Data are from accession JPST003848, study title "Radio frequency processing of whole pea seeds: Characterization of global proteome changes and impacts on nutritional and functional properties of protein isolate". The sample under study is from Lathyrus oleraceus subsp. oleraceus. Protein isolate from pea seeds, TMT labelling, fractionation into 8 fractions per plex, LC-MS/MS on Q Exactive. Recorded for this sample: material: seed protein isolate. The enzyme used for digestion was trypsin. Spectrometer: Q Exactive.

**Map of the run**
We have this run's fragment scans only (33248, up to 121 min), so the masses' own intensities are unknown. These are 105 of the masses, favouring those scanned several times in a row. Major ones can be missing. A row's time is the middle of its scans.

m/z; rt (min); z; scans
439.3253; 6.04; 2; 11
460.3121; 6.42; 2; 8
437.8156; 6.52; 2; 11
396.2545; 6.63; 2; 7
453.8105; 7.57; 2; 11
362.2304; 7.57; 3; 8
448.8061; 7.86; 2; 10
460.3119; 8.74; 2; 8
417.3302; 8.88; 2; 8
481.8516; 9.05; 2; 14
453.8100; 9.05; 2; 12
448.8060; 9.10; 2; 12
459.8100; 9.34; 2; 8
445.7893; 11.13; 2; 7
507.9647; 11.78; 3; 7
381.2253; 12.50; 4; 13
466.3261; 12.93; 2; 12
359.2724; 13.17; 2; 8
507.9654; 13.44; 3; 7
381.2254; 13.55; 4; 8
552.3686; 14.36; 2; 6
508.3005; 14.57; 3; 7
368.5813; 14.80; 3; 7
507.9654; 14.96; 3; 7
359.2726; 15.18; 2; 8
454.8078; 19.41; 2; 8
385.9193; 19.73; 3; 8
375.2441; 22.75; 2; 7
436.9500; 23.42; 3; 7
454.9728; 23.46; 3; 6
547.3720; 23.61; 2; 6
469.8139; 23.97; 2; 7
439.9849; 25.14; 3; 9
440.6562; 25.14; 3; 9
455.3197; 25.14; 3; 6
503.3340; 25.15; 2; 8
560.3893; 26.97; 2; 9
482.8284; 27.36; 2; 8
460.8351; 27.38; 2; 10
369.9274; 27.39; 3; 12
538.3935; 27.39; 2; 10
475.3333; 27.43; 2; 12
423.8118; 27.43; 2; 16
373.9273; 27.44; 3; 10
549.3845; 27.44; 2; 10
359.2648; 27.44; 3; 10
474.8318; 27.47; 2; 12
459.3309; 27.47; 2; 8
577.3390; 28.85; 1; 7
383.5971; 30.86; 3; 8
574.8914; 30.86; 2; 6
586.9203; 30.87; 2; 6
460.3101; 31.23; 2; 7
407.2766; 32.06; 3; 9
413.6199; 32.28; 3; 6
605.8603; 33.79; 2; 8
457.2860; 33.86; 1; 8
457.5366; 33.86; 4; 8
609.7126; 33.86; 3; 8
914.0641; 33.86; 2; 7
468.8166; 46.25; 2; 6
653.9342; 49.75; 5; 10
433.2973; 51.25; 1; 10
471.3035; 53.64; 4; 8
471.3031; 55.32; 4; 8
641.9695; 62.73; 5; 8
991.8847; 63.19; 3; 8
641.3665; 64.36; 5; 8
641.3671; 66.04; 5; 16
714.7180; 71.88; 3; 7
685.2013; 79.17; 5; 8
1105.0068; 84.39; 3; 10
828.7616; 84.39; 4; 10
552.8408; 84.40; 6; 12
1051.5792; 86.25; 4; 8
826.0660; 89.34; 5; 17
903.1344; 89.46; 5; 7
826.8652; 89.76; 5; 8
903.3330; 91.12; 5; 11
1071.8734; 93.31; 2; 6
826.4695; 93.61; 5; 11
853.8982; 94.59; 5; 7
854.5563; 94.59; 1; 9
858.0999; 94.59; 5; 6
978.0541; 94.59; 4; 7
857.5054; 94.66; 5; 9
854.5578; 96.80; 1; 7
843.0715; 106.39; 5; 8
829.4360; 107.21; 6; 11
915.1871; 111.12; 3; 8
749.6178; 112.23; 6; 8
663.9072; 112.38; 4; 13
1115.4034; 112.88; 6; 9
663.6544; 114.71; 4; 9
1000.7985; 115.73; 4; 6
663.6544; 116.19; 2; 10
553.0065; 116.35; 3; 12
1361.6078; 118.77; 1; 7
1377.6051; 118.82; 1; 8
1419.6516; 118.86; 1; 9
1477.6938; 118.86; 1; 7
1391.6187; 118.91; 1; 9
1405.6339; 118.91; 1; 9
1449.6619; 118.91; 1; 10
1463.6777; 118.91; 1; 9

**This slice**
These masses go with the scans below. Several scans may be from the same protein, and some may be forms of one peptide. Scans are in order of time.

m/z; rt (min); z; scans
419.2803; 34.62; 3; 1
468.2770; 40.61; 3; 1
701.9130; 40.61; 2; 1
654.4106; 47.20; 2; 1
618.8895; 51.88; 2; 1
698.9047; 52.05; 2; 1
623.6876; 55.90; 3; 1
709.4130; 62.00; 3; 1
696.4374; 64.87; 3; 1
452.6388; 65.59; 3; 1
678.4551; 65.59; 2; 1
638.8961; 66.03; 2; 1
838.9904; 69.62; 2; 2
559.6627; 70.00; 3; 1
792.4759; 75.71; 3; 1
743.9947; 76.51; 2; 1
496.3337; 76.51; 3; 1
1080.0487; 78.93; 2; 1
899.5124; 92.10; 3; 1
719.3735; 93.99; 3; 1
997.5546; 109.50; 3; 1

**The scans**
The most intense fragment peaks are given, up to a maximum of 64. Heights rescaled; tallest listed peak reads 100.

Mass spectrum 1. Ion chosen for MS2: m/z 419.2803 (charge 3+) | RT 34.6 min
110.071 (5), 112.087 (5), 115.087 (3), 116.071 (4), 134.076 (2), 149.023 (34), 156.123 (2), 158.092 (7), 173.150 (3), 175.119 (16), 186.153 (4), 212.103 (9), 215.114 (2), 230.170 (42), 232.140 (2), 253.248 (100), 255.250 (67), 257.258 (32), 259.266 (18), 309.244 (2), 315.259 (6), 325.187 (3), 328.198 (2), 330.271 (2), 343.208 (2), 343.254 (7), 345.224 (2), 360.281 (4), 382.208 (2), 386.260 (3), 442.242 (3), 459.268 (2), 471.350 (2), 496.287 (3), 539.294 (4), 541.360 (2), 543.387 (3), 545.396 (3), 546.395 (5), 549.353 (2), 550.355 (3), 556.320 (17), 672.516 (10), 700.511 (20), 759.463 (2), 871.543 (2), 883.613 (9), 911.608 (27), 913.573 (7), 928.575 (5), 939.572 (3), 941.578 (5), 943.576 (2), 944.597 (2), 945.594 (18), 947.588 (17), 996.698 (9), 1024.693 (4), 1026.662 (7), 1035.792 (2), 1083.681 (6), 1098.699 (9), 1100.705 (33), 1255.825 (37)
Leading candidate: [TMT6plex]-LK[TMT6plex]PNLGR
Probability: 0.99
Annotated peaks: 175.119: y1, 232.140: y2, 345.224: y3, 459.268: y4, 556.320: y5, 913.573: y6, 343.254: b1, 700.511: b2, 911.608: b4, 1024.693: b5, 541.360: b6++, 158.092: y1-NH3, 215.114: y2-NH3, 328.198: y3-NH3, 442.242: y4-NH3, 539.294: y5-NH3, 315.259: a1, 672.516: a2, 883.613: a4, 996.698: a5, 1255.825: parent, 325.187: int PNL, 382.208: int PNLG, 112.087: imm. R-NH3, 230.170: cleaved tag

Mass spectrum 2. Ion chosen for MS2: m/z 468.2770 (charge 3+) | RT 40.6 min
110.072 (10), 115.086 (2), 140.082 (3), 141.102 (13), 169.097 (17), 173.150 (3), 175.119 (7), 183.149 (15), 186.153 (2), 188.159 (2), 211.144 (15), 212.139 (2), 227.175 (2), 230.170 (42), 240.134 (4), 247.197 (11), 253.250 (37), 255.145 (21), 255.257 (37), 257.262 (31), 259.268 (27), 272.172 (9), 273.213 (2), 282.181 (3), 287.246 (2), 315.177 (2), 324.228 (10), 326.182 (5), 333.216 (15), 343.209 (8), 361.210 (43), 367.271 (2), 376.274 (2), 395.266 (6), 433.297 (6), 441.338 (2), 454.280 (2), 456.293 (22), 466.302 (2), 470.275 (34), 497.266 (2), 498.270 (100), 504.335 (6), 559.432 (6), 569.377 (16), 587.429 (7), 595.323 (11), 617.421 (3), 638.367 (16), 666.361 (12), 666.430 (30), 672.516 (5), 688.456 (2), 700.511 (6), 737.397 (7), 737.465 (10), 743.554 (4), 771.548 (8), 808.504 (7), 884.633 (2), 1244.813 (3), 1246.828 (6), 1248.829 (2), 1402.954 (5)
Leading candidate: [TMT6plex]-MHPAAPLLAPR
Probability: 0.99
Annotated peaks: 175.119: y1, 272.172: y2, 343.209: y3, 456.293: y4, 569.377: y5, 666.430: y6, 737.465: y7, 808.504: y8, 361.210: b1, 498.270: b2, 595.323: b3, 666.361: b4, 737.397: b5, 255.145: y2-NH3, 326.182: y3-NH3, 333.216: a1, 470.275: a2, 638.367: a4, 141.102: int PA-CO, 169.097: int PA, 183.149: int PL-CO, 211.144: int PL, 227.175: int LL, 240.134: int PAA, 282.181: int APL, 324.228: int PLL, 395.266: int APLL, 110.072: imm. H, 230.170: cleaved tag

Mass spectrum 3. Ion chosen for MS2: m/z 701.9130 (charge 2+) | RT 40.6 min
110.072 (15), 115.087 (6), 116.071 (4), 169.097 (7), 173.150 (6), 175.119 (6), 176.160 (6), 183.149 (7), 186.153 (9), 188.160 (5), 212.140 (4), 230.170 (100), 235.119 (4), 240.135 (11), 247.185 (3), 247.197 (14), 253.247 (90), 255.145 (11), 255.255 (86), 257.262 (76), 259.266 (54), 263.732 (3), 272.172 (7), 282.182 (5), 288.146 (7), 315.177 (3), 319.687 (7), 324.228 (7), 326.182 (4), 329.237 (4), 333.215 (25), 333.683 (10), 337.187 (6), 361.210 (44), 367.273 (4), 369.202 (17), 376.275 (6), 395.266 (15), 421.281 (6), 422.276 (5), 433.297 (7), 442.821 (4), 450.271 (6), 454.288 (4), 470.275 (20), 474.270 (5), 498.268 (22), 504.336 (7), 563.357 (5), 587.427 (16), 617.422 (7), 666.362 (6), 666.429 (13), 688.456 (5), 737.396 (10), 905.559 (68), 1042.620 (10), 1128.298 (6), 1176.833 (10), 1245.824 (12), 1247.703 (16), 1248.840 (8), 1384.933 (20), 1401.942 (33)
The same neutral mass as scan 2, at another charge and at about the same time. Shared peaks include that scan's b1, b2, b4, b5, y1, y2 and y6.
Leading candidate: [TMT6plex]-MHPAAPLLAPR
Probability: 0.99
Annotated peaks: 175.119: y1, 272.172: y2, 666.429: y6, 905.559: y9, 1042.620: y10, 361.210: b1, 498.268: b2, 666.362: b4, 737.396: b5, 369.202: b5++, 474.270: b7++, 255.145: y2-NH3, 326.182: y3-NH3, 333.215: a1, 470.275: a2, 240.135: int PAA, 282.182: int APL, 324.228: int PLL, 337.187: int PAAP, 395.266: int APLL, 450.271: int PAAPL, 563.357: int PAAPLL, 110.072: imm. H, 230.170: cleaved tag

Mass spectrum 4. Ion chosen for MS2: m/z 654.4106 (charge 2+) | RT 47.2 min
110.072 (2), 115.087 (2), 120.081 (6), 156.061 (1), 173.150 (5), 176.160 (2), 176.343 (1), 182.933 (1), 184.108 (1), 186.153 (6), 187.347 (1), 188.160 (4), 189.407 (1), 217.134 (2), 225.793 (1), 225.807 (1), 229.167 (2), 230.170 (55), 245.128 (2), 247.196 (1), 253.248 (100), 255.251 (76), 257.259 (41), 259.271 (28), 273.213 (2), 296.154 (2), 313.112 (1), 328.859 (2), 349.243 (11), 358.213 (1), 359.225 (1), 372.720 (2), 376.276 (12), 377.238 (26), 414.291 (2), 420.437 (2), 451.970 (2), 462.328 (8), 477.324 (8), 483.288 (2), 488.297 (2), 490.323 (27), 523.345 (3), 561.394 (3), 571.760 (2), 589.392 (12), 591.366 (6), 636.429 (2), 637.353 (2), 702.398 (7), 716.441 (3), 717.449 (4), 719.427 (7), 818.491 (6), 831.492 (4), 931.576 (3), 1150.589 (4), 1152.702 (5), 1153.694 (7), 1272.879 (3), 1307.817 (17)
Leading candidate: [TMT6plex]-FLVQNTK[TMT6plex]
Probability: 0.99
Annotated peaks: 376.276: y1, 477.324: y2, 591.366: y3, 719.427: y4, 818.491: y5, 931.576: y6, 377.238: b1, 490.323: b2, 589.392: b3, 717.449: b4, 831.492: b5, 702.398: y4-NH3, 349.243: a1, 462.328: a2, 561.394: a3, 120.081: imm. F, 230.170: cleaved tag

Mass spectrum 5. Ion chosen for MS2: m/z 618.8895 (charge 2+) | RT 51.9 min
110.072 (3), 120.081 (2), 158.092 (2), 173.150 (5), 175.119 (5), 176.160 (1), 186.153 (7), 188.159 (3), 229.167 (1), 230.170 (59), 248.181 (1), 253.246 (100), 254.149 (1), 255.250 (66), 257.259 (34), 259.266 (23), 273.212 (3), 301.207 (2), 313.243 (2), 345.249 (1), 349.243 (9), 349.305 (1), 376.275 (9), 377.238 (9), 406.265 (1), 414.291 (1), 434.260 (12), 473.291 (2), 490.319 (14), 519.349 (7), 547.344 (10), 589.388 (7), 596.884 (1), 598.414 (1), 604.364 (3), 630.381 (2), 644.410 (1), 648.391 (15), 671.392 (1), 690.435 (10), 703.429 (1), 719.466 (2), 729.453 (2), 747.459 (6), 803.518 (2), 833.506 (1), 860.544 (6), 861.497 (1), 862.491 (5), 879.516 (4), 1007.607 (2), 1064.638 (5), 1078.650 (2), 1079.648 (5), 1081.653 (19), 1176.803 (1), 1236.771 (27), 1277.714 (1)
Leading candidate: [TMT6plex]-FGLTVNK[TMT6plex]
Probability: 0.99
Annotated peaks: 376.275: y1, 490.319: y2, 589.388: y3, 690.435: y4, 803.518: y5, 860.544: y6, 377.238: b1, 434.260: b2, 547.344: b3, 648.391: b4, 747.459: b5, 861.497: b6, 473.291: y2-NH3, 630.381: b4-H2O, 729.453: b5-H2O, 349.243: a1, 406.265: a2, 519.349: a3, 719.466: a5, 833.506: a6, 1236.771: parent, 120.081: imm. F, 230.170: cleaved tag

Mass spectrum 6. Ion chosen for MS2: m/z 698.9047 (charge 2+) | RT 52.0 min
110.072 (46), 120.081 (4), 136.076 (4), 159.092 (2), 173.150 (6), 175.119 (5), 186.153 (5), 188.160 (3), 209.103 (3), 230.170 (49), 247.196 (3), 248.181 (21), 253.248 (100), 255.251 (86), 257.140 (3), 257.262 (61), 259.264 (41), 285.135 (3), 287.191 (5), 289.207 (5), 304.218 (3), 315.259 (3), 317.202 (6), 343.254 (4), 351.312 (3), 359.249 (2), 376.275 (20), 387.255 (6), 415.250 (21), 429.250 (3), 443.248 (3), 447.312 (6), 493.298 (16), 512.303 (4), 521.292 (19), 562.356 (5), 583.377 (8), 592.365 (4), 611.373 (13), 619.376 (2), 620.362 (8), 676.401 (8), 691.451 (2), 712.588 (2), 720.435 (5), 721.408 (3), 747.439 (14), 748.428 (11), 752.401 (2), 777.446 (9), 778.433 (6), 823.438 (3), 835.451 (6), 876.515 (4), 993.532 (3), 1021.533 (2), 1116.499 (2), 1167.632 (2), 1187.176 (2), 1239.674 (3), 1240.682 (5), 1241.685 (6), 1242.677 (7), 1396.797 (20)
Leading candidate: [TMT6plex]-SGFVTGGWK[TMT6plex]
Probability: 0.99
Annotated peaks: 376.275: y1, 562.356: y2, 619.376: y3, 676.401: y4, 777.446: y5, 876.515: y6, 317.202: b1, 521.292: b3, 620.362: b4, 721.408: b5, 778.433: b6, 835.451: b7, 1021.533: b8, 359.249: y1-NH3, 289.207: a1, 493.298: a3, 592.365: a4, 993.532: a8, 1396.797: parent, 120.081: imm. F, 159.092: imm. W, 230.170: cleaved tag

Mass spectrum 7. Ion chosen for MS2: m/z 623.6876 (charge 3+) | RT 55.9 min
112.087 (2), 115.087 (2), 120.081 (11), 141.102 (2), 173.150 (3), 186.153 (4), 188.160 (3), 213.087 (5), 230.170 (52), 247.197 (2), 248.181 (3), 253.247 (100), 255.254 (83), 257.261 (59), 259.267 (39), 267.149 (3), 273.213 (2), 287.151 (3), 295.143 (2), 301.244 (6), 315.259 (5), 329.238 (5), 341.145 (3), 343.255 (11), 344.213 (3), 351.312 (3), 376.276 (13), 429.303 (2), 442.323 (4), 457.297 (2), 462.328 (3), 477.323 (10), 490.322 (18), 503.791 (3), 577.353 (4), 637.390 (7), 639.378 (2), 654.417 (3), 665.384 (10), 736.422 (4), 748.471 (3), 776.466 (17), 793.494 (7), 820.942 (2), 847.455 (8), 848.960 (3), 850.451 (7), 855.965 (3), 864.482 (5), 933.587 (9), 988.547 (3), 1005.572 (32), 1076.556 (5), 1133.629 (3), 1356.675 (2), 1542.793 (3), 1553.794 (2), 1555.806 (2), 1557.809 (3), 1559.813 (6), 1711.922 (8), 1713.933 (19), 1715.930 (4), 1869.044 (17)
Leading candidate: [TMT6plex]-LFFRPDQAGMTK[TMT6plex]
Probability: 0.99
Annotated peaks: 376.276: y1, 477.323: y2, 665.384: y4, 736.422: y5, 864.482: y6, 1076.556: y8, 343.255: b1, 490.322: b2, 637.390: b3, 793.494: b4, 1005.572: b6, 1133.629: b7, 847.455: y6-NH3, 776.466: b4-NH3, 988.547: b6-NH3, 315.259: a1, 462.328: a2, 1869.044: parent, 341.145: int PDQ, 112.087: imm. R-NH3, 120.081: imm. F, 230.170: cleaved tag

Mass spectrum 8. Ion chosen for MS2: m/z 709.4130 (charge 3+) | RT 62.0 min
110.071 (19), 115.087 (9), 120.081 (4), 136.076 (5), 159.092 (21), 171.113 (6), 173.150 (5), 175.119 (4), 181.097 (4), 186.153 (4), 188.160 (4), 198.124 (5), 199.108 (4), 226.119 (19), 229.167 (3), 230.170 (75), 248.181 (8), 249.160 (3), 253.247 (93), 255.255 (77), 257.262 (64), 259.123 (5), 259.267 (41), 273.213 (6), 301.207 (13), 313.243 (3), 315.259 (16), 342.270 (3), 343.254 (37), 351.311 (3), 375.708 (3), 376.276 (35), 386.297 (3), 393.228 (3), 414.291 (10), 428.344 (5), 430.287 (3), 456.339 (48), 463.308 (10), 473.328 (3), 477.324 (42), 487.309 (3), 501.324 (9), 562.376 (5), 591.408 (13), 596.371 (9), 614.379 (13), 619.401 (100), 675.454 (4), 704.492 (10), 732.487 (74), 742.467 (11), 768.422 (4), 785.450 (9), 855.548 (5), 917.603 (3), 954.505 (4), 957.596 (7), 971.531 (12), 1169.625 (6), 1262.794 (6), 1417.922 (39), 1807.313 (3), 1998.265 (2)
Leading candidate: [TMT6plex]-IIYLPQPTWGNHTK[TMT6plex]
Probability: 0.99
Annotated peaks: 376.276: y1, 477.324: y2, 614.379: y3, 785.450: y5, 393.228: y5++, 971.531: y6, 1169.625: y8, 343.254: b1, 456.339: b2, 619.401: b3, 732.487: b4, 957.596: b6, 596.371: y3-H2O, 768.422: y5-NH3, 954.505: y6-NH3, 315.259: a1, 428.344: a2, 591.408: a3, 704.492: a4, 171.113: int PT-CO, 181.097: int PT-H2O, 198.124: int PQ-CO, 199.108: int PT, 226.119: int PQ, 110.071: imm. H, 136.076: imm. Y, 159.092: imm. W, 230.170: cleaved tag
Another precursor seems to contribute: [TMT6plex]-ALSLQLVSK[TMT6plex]/2 at m/z 708.97, with 414.291: b2, 463.308: y2, 501.324: b3, 562.376: y3, 742.467: b5, 855.548: b6

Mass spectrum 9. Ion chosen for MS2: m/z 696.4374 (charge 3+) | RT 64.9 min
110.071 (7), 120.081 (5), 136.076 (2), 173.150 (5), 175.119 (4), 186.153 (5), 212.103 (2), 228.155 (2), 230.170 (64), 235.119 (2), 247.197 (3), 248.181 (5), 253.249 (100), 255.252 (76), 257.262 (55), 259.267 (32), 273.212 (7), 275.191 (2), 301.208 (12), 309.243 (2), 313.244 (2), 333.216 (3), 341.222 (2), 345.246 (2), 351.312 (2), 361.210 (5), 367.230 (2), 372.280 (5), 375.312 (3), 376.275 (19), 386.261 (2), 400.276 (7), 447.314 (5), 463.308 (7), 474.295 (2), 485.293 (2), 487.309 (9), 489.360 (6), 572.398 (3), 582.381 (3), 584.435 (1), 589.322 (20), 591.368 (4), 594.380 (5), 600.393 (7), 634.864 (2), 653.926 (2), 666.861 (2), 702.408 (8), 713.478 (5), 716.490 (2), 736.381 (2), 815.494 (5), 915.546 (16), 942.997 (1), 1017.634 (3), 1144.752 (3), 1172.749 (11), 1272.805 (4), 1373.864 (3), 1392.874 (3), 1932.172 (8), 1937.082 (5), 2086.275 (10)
Leading candidate: [TMT6plex]-MLDLIK[TMT6plex]PNLQSK[TMT6plex]
Probability: 0.99
Annotated peaks: 376.275: y1, 463.308: y2, 591.368: y3, 915.546: y6, 1272.805: y7, 361.210: b1, 474.295: b2, 589.322: b3, 702.408: b4, 815.494: b5, 1172.749: b6, 333.216: a1, 1144.752: a6, 230.170: cleaved tag

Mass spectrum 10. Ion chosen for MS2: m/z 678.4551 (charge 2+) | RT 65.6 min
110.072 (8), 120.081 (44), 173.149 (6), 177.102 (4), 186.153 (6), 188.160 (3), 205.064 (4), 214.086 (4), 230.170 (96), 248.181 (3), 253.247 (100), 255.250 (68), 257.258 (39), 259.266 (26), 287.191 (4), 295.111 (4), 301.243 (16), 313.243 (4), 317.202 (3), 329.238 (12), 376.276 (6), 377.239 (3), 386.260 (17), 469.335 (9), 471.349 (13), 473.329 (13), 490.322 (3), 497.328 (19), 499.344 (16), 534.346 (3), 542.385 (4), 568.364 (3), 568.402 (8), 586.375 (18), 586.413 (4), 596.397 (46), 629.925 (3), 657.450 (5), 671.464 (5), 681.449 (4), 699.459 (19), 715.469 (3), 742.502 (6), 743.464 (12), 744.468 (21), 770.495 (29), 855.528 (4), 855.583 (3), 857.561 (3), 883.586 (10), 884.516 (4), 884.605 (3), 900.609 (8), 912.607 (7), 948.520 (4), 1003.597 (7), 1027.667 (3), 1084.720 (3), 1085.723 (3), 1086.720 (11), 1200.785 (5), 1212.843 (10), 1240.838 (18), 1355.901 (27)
Leading candidate: [TMT6plex]-VGLSLALK[TMT6plex]P
Probability: 0.99
Annotated peaks: 473.329: y2, 586.413: y3, 657.450: y4, 857.561: y6, 1027.667: y8, 329.238: b1, 386.260: b2, 499.344: b3, 586.375: b4, 699.459: b5, 770.495: b6, 883.586: b7, 1240.838: b8, 568.402: y3-H2O, 568.364: b4-H2O, 681.449: b5-H2O, 301.243: a1, 471.349: a3, 671.464: a5, 742.502: a6, 855.583: a7, 1212.843: a8, 1355.901: parent, 542.385: int ALK[TMT6plex], 230.170: cleaved tag

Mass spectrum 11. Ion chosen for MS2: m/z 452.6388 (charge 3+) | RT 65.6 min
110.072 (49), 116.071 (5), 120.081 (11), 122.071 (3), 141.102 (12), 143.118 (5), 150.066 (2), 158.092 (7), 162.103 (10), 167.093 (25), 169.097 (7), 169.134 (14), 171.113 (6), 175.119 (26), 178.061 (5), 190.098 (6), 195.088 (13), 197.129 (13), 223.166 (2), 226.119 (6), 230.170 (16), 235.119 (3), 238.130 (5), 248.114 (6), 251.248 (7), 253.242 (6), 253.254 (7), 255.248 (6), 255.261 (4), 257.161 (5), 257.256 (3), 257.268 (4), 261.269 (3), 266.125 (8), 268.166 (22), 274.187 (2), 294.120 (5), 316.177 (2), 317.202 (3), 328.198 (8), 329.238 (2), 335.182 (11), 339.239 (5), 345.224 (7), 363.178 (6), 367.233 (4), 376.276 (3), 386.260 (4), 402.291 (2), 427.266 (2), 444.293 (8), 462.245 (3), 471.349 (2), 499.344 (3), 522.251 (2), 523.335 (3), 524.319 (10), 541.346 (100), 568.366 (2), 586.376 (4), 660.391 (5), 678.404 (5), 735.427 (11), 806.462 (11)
Same neutral mass as scan 10, in a different charge state and at about the same time. The peaks in common include that scan's b1, b2, b3 and b4.
Leading candidate: [TMT6plex]-VGLSLALK[TMT6plex]P
Probability: 0.90
Annotated peaks: 116.071: y1, 329.238: b1, 386.260: b2, 499.344: b3, 586.376: b4, 568.366: b4-H2O, 471.349: a3, 230.170: cleaved tag

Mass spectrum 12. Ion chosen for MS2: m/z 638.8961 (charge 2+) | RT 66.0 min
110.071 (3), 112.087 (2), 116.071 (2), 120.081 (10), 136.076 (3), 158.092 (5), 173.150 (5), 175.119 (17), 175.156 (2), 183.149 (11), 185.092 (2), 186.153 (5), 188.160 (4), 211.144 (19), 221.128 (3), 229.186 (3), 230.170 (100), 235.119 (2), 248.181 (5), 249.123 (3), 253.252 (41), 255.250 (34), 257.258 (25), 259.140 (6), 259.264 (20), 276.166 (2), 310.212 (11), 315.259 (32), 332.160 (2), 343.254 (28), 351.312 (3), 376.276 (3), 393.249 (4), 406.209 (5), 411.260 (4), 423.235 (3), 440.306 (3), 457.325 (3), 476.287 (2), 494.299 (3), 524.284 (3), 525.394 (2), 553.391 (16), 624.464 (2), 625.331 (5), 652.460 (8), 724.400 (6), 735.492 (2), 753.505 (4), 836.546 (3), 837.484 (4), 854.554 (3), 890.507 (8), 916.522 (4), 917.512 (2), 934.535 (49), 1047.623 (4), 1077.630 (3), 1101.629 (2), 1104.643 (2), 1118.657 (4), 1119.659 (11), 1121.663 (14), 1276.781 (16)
Leading candidate: [TMT6plex]-LPLVTTFTR
Probability: 0.99
Annotated peaks: 175.119: y1, 276.166: y2, 423.235: y3, 524.284: y4, 625.331: y5, 724.400: y6, 837.484: y7, 934.535: y8, 343.254: b1, 440.306: b2, 553.391: b3, 652.460: b4, 753.505: b5, 854.554: b6, 158.092: y1-NH3, 259.140: y2-NH3, 406.209: y3-NH3, 916.522: y8-H2O, 917.512: y8-NH3, 735.492: b5-H2O, 836.546: b6-H2O, 315.259: a1, 525.394: a3, 624.464: a4, 1276.781: parent, 310.212: int PLV, 411.260: int PLVT, 112.087: imm. R-NH3, 120.081: imm. F, 230.170: cleaved tag

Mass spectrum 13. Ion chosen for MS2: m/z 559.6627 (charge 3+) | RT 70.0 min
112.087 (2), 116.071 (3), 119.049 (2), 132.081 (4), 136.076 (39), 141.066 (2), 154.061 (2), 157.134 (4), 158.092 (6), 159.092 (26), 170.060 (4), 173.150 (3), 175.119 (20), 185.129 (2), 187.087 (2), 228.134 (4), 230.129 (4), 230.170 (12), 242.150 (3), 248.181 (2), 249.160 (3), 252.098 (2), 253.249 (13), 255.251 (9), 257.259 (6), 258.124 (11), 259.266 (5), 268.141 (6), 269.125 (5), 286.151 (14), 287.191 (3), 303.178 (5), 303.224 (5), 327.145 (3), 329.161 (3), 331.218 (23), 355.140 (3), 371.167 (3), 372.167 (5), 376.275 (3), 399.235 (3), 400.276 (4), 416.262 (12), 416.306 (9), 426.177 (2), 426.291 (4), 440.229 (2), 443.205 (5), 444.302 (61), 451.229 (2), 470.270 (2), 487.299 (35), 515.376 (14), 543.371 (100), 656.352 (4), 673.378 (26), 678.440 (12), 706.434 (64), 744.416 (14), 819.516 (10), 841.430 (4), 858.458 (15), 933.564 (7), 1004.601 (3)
Leading candidate: [TMT6plex]-TLVYINAWAIQR
Probability: 0.99
Annotated peaks: 175.119: y1, 303.178: y2, 416.262: y3, 487.299: y4, 673.378: y5, 744.416: y6, 858.458: y7, 331.218: b1, 444.302: b2, 543.371: b3, 706.434: b4, 819.516: b5, 933.564: b6, 1004.601: b7, 158.092: y1-NH3, 286.151: y2-NH3, 399.235: y3-NH3, 470.270: y4-NH3, 656.352: y5-NH3, 841.430: y7-NH3, 426.291: b2-H2O, 303.224: a1, 416.306: a2, 515.376: a3, 678.440: a4, 157.134: int AI-CO, 185.129: int AI, 228.134: int IN, 230.129: int AW-CO, 242.150: int IQ, 258.124: int AW, 329.161: int AWA, 372.167: int NAW, 443.205: int NAWA, 112.087: imm. R-NH3, 136.076: imm. Y, 159.092: imm. W, 230.170: cleaved tag

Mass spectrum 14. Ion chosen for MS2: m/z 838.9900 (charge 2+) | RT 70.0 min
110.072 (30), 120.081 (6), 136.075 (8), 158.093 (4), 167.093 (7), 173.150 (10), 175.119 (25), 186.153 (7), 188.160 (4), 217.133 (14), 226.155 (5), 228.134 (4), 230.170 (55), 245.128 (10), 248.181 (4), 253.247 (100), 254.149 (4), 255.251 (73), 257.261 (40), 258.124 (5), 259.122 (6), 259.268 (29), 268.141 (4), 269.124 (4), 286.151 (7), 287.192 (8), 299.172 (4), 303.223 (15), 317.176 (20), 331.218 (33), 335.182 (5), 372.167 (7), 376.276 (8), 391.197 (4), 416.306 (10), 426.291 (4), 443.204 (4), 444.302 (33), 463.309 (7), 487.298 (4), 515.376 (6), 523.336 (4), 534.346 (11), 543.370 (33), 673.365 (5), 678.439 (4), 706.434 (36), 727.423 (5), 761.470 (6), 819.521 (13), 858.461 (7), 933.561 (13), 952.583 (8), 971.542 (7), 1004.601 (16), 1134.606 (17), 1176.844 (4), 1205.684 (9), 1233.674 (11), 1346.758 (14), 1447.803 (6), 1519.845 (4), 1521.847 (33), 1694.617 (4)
Same neutral mass as scan 13, at another charge and at about the same time. Shared peaks include scan 13's b3, b4, b5, b6, b7, y1, y4 and y7.
Leading candidate: [TMT6plex]-TLVYINAWAIQR
Probability: 0.99
Annotated peaks: 175.119: y1, 487.298: y4, 858.461: y7, 971.542: y8, 1134.606: y9, 1233.674: y10, 1346.758: y11, 331.218: b1, 444.302: b2, 543.370: b3, 706.434: b4, 819.521: b5, 933.561: b6, 1004.601: b7, 158.093: y1-NH3, 286.151: y2-NH3, 426.291: b2-H2O, 303.223: a1, 416.306: a2, 515.376: a3, 678.439: a4, 299.172: int INA, 372.167: int NAW, 391.197: int YIN, 443.204: int NAWA, 136.075: imm. Y, 230.170: cleaved tag

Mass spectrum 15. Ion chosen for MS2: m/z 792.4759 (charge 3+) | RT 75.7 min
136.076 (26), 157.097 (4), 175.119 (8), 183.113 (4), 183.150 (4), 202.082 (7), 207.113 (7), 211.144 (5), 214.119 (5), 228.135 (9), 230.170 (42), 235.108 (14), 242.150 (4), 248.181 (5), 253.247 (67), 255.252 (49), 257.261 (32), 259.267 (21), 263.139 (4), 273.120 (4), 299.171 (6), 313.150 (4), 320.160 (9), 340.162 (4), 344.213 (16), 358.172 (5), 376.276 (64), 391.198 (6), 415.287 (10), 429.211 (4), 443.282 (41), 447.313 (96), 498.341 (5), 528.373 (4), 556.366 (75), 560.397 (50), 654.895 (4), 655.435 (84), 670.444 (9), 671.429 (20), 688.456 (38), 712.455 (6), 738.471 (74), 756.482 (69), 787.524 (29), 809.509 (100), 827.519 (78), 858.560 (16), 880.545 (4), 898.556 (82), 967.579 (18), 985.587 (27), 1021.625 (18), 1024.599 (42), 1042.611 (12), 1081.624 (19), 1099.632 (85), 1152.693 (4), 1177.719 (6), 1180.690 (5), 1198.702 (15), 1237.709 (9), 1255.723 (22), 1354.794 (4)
Leading candidate: [TMT6plex]-NVLVTAASGGVGVYAVQLAK[TMT6plex]
Probability: 0.99
Annotated peaks: 376.276: y1, 447.313: y2, 560.397: y3, 688.456: y4, 787.524: y5, 858.560: y6, 1021.625: y7, 1177.719: y9, 344.213: b1, 443.282: b2, 556.366: b3, 655.435: b4, 756.482: b5, 827.519: b6, 898.556: b7, 985.587: b8, 1042.611: b9, 1099.632: b10, 1198.702: b11, 1255.723: b12, 1354.794: b13, 670.444: y4-H2O, 671.429: y4-NH3, 738.471: b5-H2O, 809.509: b6-H2O, 880.545: b7-H2O, 967.579: b8-H2O, 1024.599: b9-H2O, 1081.624: b10-H2O, 1180.690: b11-H2O, 1237.709: b12-H2O, 415.287: a2, 528.373: a3, 157.097: int GV, 202.082: int SGG, 207.113: int YA-CO, 214.119: int GGV, 228.135: int VQ, 235.108: int YA, 242.150: int QL, 263.139: int VY, 273.120: int ASGG, 299.171: int AVQ, 320.160: int GVY, 391.198: int GVYA, 136.076: imm. Y, 230.170: cleaved tag

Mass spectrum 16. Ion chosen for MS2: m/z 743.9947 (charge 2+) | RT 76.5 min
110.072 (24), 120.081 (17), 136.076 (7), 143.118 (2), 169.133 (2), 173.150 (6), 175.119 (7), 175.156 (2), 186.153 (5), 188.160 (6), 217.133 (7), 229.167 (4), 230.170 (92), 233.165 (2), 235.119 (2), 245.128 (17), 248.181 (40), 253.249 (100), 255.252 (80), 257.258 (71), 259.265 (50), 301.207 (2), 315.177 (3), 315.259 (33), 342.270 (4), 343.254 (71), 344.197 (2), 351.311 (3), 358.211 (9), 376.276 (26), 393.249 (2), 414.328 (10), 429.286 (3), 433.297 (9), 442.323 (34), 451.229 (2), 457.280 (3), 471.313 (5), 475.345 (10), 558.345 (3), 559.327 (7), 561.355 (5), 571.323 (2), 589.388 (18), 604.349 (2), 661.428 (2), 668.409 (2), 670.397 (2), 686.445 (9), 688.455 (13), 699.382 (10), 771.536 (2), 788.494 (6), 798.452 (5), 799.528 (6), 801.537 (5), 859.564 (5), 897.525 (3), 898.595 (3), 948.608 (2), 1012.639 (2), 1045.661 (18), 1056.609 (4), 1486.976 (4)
Leading candidate: [TMT6plex]-LVPFIVNVK[TMT6plex]
Probability: 0.99
Annotated peaks: 376.276: y1, 475.345: y2, 589.388: y3, 688.455: y4, 801.537: y5, 948.608: y6, 1045.661: y7, 343.254: b1, 442.323: b2, 686.445: b4, 799.528: b5, 898.595: b6, 1012.639: b7, 315.259: a1, 414.328: a2, 771.536: a5, 1486.976: parent, 344.197: int VPF, 358.211: int PFI, 457.280: int VPFI, 571.323: int PFIVN, 670.397: int PFIVNV, 120.081: imm. F, 230.170: cleaved tag

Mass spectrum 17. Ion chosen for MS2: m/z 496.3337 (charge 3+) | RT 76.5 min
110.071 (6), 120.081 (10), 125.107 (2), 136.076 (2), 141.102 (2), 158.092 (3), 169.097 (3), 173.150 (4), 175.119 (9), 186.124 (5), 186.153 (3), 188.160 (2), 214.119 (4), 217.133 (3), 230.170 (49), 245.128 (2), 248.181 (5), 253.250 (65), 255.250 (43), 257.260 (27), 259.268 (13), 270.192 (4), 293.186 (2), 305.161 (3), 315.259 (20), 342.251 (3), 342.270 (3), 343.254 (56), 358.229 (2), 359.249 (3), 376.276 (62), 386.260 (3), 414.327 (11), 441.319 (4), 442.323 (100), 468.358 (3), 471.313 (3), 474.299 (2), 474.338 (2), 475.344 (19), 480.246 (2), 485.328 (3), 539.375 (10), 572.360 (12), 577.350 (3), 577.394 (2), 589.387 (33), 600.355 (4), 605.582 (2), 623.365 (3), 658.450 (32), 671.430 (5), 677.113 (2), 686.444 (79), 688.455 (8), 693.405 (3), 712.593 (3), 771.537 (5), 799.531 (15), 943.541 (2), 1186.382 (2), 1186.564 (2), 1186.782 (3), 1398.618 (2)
The same neutral mass as scan 16, in a different charge state and at about the same time. Shared peaks include scan 16's b1, b2, b4, b5, y1, y2, y3 and y4.
Leading candidate: [TMT6plex]-LVPFIVNVK[TMT6plex]
Probability: 0.99
Annotated peaks: 376.276: y1, 475.344: y2, 589.387: y3, 688.455: y4, 343.254: b1, 442.323: b2, 539.375: b3, 686.444: b4, 799.531: b5, 359.249: y1-NH3, 572.360: y3-NH3, 671.430: y4-NH3, 315.259: a1, 414.327: a2, 658.450: a4, 771.537: a5, 186.124: int VN-CO, 214.119: int VN, 217.133: int PF-CO, 245.128: int PF, 120.081: imm. F, 230.170: cleaved tag

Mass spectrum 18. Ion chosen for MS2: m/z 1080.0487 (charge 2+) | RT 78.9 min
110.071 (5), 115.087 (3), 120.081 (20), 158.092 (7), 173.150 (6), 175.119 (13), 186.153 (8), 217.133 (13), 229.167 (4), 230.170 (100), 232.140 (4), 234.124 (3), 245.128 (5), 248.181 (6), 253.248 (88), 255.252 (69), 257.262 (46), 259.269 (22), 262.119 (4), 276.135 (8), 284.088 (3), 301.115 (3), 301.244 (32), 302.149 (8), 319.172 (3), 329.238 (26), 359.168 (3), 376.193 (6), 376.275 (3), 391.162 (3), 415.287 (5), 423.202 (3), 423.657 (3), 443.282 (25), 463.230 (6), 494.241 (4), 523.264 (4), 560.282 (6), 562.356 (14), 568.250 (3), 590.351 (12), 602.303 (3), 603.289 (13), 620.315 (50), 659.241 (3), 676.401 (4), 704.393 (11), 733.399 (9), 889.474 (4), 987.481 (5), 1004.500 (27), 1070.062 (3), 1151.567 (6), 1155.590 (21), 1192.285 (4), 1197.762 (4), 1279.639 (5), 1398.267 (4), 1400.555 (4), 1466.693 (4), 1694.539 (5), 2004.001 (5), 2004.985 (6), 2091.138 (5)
Leading candidate: [TMT6plex]-VNFNGQDFQFIPFGSGR
Probability: 0.99
Annotated peaks: 175.119: y1, 232.140: y2, 319.172: y3, 376.193: y4, 523.264: y5, 620.315: y6, 733.399: y7, 1155.590: y10, 329.238: b1, 443.282: b2, 590.351: b3, 704.393: b4, 889.474: b6, 1004.500: b7, 1151.567: b8, 158.092: y1-NH3, 302.149: y3-NH3, 359.168: y4-NH3, 602.303: y6-H2O, 603.289: y6-NH3, 987.481: b7-NH3, 301.244: a1, 415.287: a2, 562.356: a3, 676.401: a4, 217.133: int PF-CO, 234.124: int NF-CO, 245.128: int PF, 262.119: int NF, 276.135: int FQ, 301.115: int GQD, 391.162: int QDF, 423.202: int FQF, 120.081: imm. F, 230.170: cleaved tag

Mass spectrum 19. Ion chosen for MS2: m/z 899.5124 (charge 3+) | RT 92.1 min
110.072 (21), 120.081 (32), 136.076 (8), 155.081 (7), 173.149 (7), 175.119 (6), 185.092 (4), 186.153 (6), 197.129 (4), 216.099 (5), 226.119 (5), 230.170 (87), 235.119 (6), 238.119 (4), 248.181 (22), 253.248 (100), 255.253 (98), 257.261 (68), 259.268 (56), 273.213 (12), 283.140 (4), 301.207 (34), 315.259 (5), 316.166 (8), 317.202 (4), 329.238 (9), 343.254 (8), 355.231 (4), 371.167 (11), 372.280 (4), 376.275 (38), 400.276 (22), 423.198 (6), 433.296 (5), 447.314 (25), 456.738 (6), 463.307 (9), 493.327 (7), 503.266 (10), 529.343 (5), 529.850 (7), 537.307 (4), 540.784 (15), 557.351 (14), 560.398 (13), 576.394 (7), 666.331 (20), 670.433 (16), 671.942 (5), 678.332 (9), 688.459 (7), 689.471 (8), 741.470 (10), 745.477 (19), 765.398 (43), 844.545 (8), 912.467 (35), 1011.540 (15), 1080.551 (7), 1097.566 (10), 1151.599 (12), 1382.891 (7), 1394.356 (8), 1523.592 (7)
Leading candidate: [TMT6plex]-SGEYVFVSAASGAVGQLVGQLAK[TMT6plex]
Probability: 0.90
Annotated peaks: 376.275: y1, 447.314: y2, 560.398: y3, 688.459: y4, 745.477: y5, 844.545: y6, 317.202: b1, 503.266: b3, 666.331: b4, 765.398: b5, 912.467: b6, 1011.540: b7, 1080.551: b8-H2O, 1151.599: b9-H2O, 216.099: int ASG, 120.081: imm. F, 136.076: imm. Y, 230.170: cleaved tag

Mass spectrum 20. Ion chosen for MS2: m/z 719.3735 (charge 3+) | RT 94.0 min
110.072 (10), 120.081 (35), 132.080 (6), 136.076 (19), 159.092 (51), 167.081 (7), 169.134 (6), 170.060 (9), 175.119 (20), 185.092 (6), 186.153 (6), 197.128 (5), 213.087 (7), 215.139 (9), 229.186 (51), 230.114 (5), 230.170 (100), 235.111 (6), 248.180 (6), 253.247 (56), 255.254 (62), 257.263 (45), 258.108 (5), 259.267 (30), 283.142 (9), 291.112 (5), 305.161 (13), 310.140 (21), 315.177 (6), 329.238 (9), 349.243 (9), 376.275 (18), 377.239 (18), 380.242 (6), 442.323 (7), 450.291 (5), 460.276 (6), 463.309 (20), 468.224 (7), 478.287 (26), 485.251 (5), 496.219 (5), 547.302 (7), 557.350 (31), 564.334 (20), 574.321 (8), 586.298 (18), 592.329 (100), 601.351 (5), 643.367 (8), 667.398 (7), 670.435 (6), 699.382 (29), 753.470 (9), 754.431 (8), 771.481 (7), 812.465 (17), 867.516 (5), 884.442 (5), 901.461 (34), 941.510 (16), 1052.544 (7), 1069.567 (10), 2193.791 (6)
Leading candidate: [TMT6plex]-FTNPPDWQEILTYFR
Probability: 0.99
Annotated peaks: 175.119: y1, 485.251: y3, 586.298: y4, 699.382: y5, 812.465: y6, 941.510: y7, 1069.567: y8, 377.239: b1, 478.287: b2, 592.329: b3, 901.461: b6, 305.161: y2-NH3, 468.224: y3-NH3, 1052.544: y8-NH3, 460.276: b2-H2O, 574.321: b3-H2O, 884.442: b6-NH3, 349.243: a1, 450.291: a2, 564.334: a3, 185.092: int PD-CO, 197.128: int LT-H2O, 213.087: int PD, 215.139: int LT, 230.114: int QE-CO, 258.108: int QE, 310.140: int PPD, 496.219: int PPDW, 120.081: imm. F, 136.076: imm. Y, 159.092: imm. W, 230.170: cleaved tag

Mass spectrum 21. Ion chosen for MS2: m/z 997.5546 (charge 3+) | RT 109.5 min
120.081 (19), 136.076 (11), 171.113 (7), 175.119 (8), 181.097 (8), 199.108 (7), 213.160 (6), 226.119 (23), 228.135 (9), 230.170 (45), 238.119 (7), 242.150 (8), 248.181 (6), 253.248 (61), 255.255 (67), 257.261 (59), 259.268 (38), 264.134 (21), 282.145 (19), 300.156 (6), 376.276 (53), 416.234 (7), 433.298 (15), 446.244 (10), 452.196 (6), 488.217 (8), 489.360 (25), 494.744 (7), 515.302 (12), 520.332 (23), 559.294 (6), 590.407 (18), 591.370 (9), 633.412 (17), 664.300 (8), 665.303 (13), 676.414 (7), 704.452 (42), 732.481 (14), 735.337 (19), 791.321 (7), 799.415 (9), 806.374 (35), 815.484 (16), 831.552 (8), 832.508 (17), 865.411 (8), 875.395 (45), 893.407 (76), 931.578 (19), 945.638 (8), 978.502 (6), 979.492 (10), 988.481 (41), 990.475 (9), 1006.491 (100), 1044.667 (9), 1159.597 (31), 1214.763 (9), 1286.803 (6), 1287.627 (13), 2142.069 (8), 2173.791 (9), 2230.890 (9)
Leading candidate: [+229.1629]-EGVC[+45.9877]AASLPTTMGVIAGLLVQNTLK[+229.1629]
Probability: 0.90
Annotated peaks: 376.276: y1, 489.360: y2, 590.407: y3, 704.452: y4, 832.508: y5, 931.578: y6, 1044.667: y7, 1214.763: y9, 416.234: b2, 515.302: b3, 664.300: b4, 735.337: b5, 806.374: b6, 893.407: b7, 1006.491: b8, 815.484: y5-NH3, 875.395: b7-H2O, 988.481: b8-H2O, 1287.627: b11-H2O, 865.411: a7, 978.502: a8, 171.113: int GL, 181.097: int PT-H2O, 199.108: int PT, 213.160: int VI, 228.135: int VQ, 242.150: int IAG, 282.145: int PTT-H2O, 300.156: int PTT, 488.217: int PTTMG, 230.170: cleaved tag

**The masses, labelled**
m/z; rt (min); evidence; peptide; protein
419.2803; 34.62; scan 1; [TMT6plex]-LK[TMT6plex]PNLGR; ABC transporter E member 2 (A0A9D5A1X5)
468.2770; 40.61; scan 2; [TMT6plex]-MHPAAPLLAPR; Cytochrome P450 71A1 (A0A9D4WSV0)
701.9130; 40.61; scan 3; [TMT6plex]-MHPAAPLLAPR; Cytochrome P450 71A1 (A0A9D4WSV0)
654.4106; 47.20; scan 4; [TMT6plex]-FLVQNTK[TMT6plex]; isoleucine--tRNA ligase (A0A9D4VQP5)
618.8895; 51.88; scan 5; [TMT6plex]-FGLTVNK[TMT6plex]; Cytochrome P450 71A1 (A0A9D4WSV0)
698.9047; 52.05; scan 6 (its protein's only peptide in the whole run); [TMT6plex]-SGFVTGGWK[TMT6plex]; protein-serine/threonine phosphatase (A0A9D4WQ20) (rests on one peptide)
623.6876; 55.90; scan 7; [TMT6plex]-LFFRPDQAGMTK[TMT6plex]; Ubiquitin-like modifier-activating enzyme 5 (A0A9D5ADZ1)
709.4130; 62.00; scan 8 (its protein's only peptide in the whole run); [TMT6plex]-IIYLPQPTWGNHTK[TMT6plex]; Aspartate aminotransferase (A0A9D5ACJ8) (rests on one peptide)
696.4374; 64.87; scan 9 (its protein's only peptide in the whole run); [TMT6plex]-MLDLIK[TMT6plex]PNLQSK[TMT6plex]; Villin-4 (A0A9D5GYM0) (rests on one peptide)
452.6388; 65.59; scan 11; [TMT6plex]-VGLSLALK[TMT6plex]P; Mitochondrial porin (A0A9D5BGC6)
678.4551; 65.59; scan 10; [TMT6plex]-VGLSLALK[TMT6plex]P; Mitochondrial porin (A0A9D5BGC6)
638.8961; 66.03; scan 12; [TMT6plex]-LPLVTTFTR; Protein disulfide-isomerase (A0A9D4VVN5)
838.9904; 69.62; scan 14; [TMT6plex]-TLVYINAWAIQR; Cytochrome P450 71A1 (A0A9D4WSV0)
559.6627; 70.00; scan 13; [TMT6plex]-TLVYINAWAIQR; Cytochrome P450 71A1 (A0A9D4WSV0)
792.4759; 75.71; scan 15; [TMT6plex]-NVLVTAASGGVGVYAVQLAK[TMT6plex]; Enoyl reductase (ER) domain-containing protein (A0A9D5A093)
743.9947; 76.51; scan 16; [TMT6plex]-LVPFIVNVK[TMT6plex]; Enoyl reductase (ER) domain-containing protein (A0A9D5A093)
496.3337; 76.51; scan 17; [TMT6plex]-LVPFIVNVK[TMT6plex]; Enoyl reductase (ER) domain-containing protein (A0A9D5A093)
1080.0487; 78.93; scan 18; [TMT6plex]-VNFNGQDFQFIPFGSGR; Cytochrome P450 71A1 (A0A9D4WSV0)
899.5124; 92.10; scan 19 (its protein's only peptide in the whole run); [TMT6plex]-SGEYVFVSAASGAVGQLVGQLAK[TMT6plex]; Enoyl reductase (ER) domain-containing protein (A0A9D4Y3R0) (rests on one peptide)
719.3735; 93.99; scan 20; [TMT6plex]-FTNPPDWQEILTYFR; ABC transporter E member 2 (A0A9D5A1X5)
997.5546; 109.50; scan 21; [+229.1629]-EGVC[+45.9877]AASLPTTMGVIAGLLVQNTLK[+229.1629]; Ubiquitin-like modifier-activating enzyme 5 (A0A9D5ADZ1)

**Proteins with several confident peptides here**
- Scans 1 and 20: 2 peptides of ABC transporter E member 2 (KIW84_076911, A0A9D5A1X5). These scans cover residues 127-148 of its 606 residues.
- Scans 2, 3, 5, 13, 14 and 18: 4 peptides of Cytochrome P450 71A1 (KIW84_053466, A0A9D4WSV0). These scans cover residues 300-310, 327-338, 359-375 and 420-426 of its 442 residues.
- Scans 7 and 21: 2 peptides of Ubiquitin-like modifier-activating enzyme 5 (KIW84_051696, A0A9D5ADZ1). These scans cover residues 128-139 and 262-286 of its 556 residues.
- Scans 15, 16 and 17: 2 peptides of Enoyl reductase (ER) domain-containing protein (KIW84_074707, A0A9D5A093). These scans cover residues 159-178 and 273-281 of its 330 residues.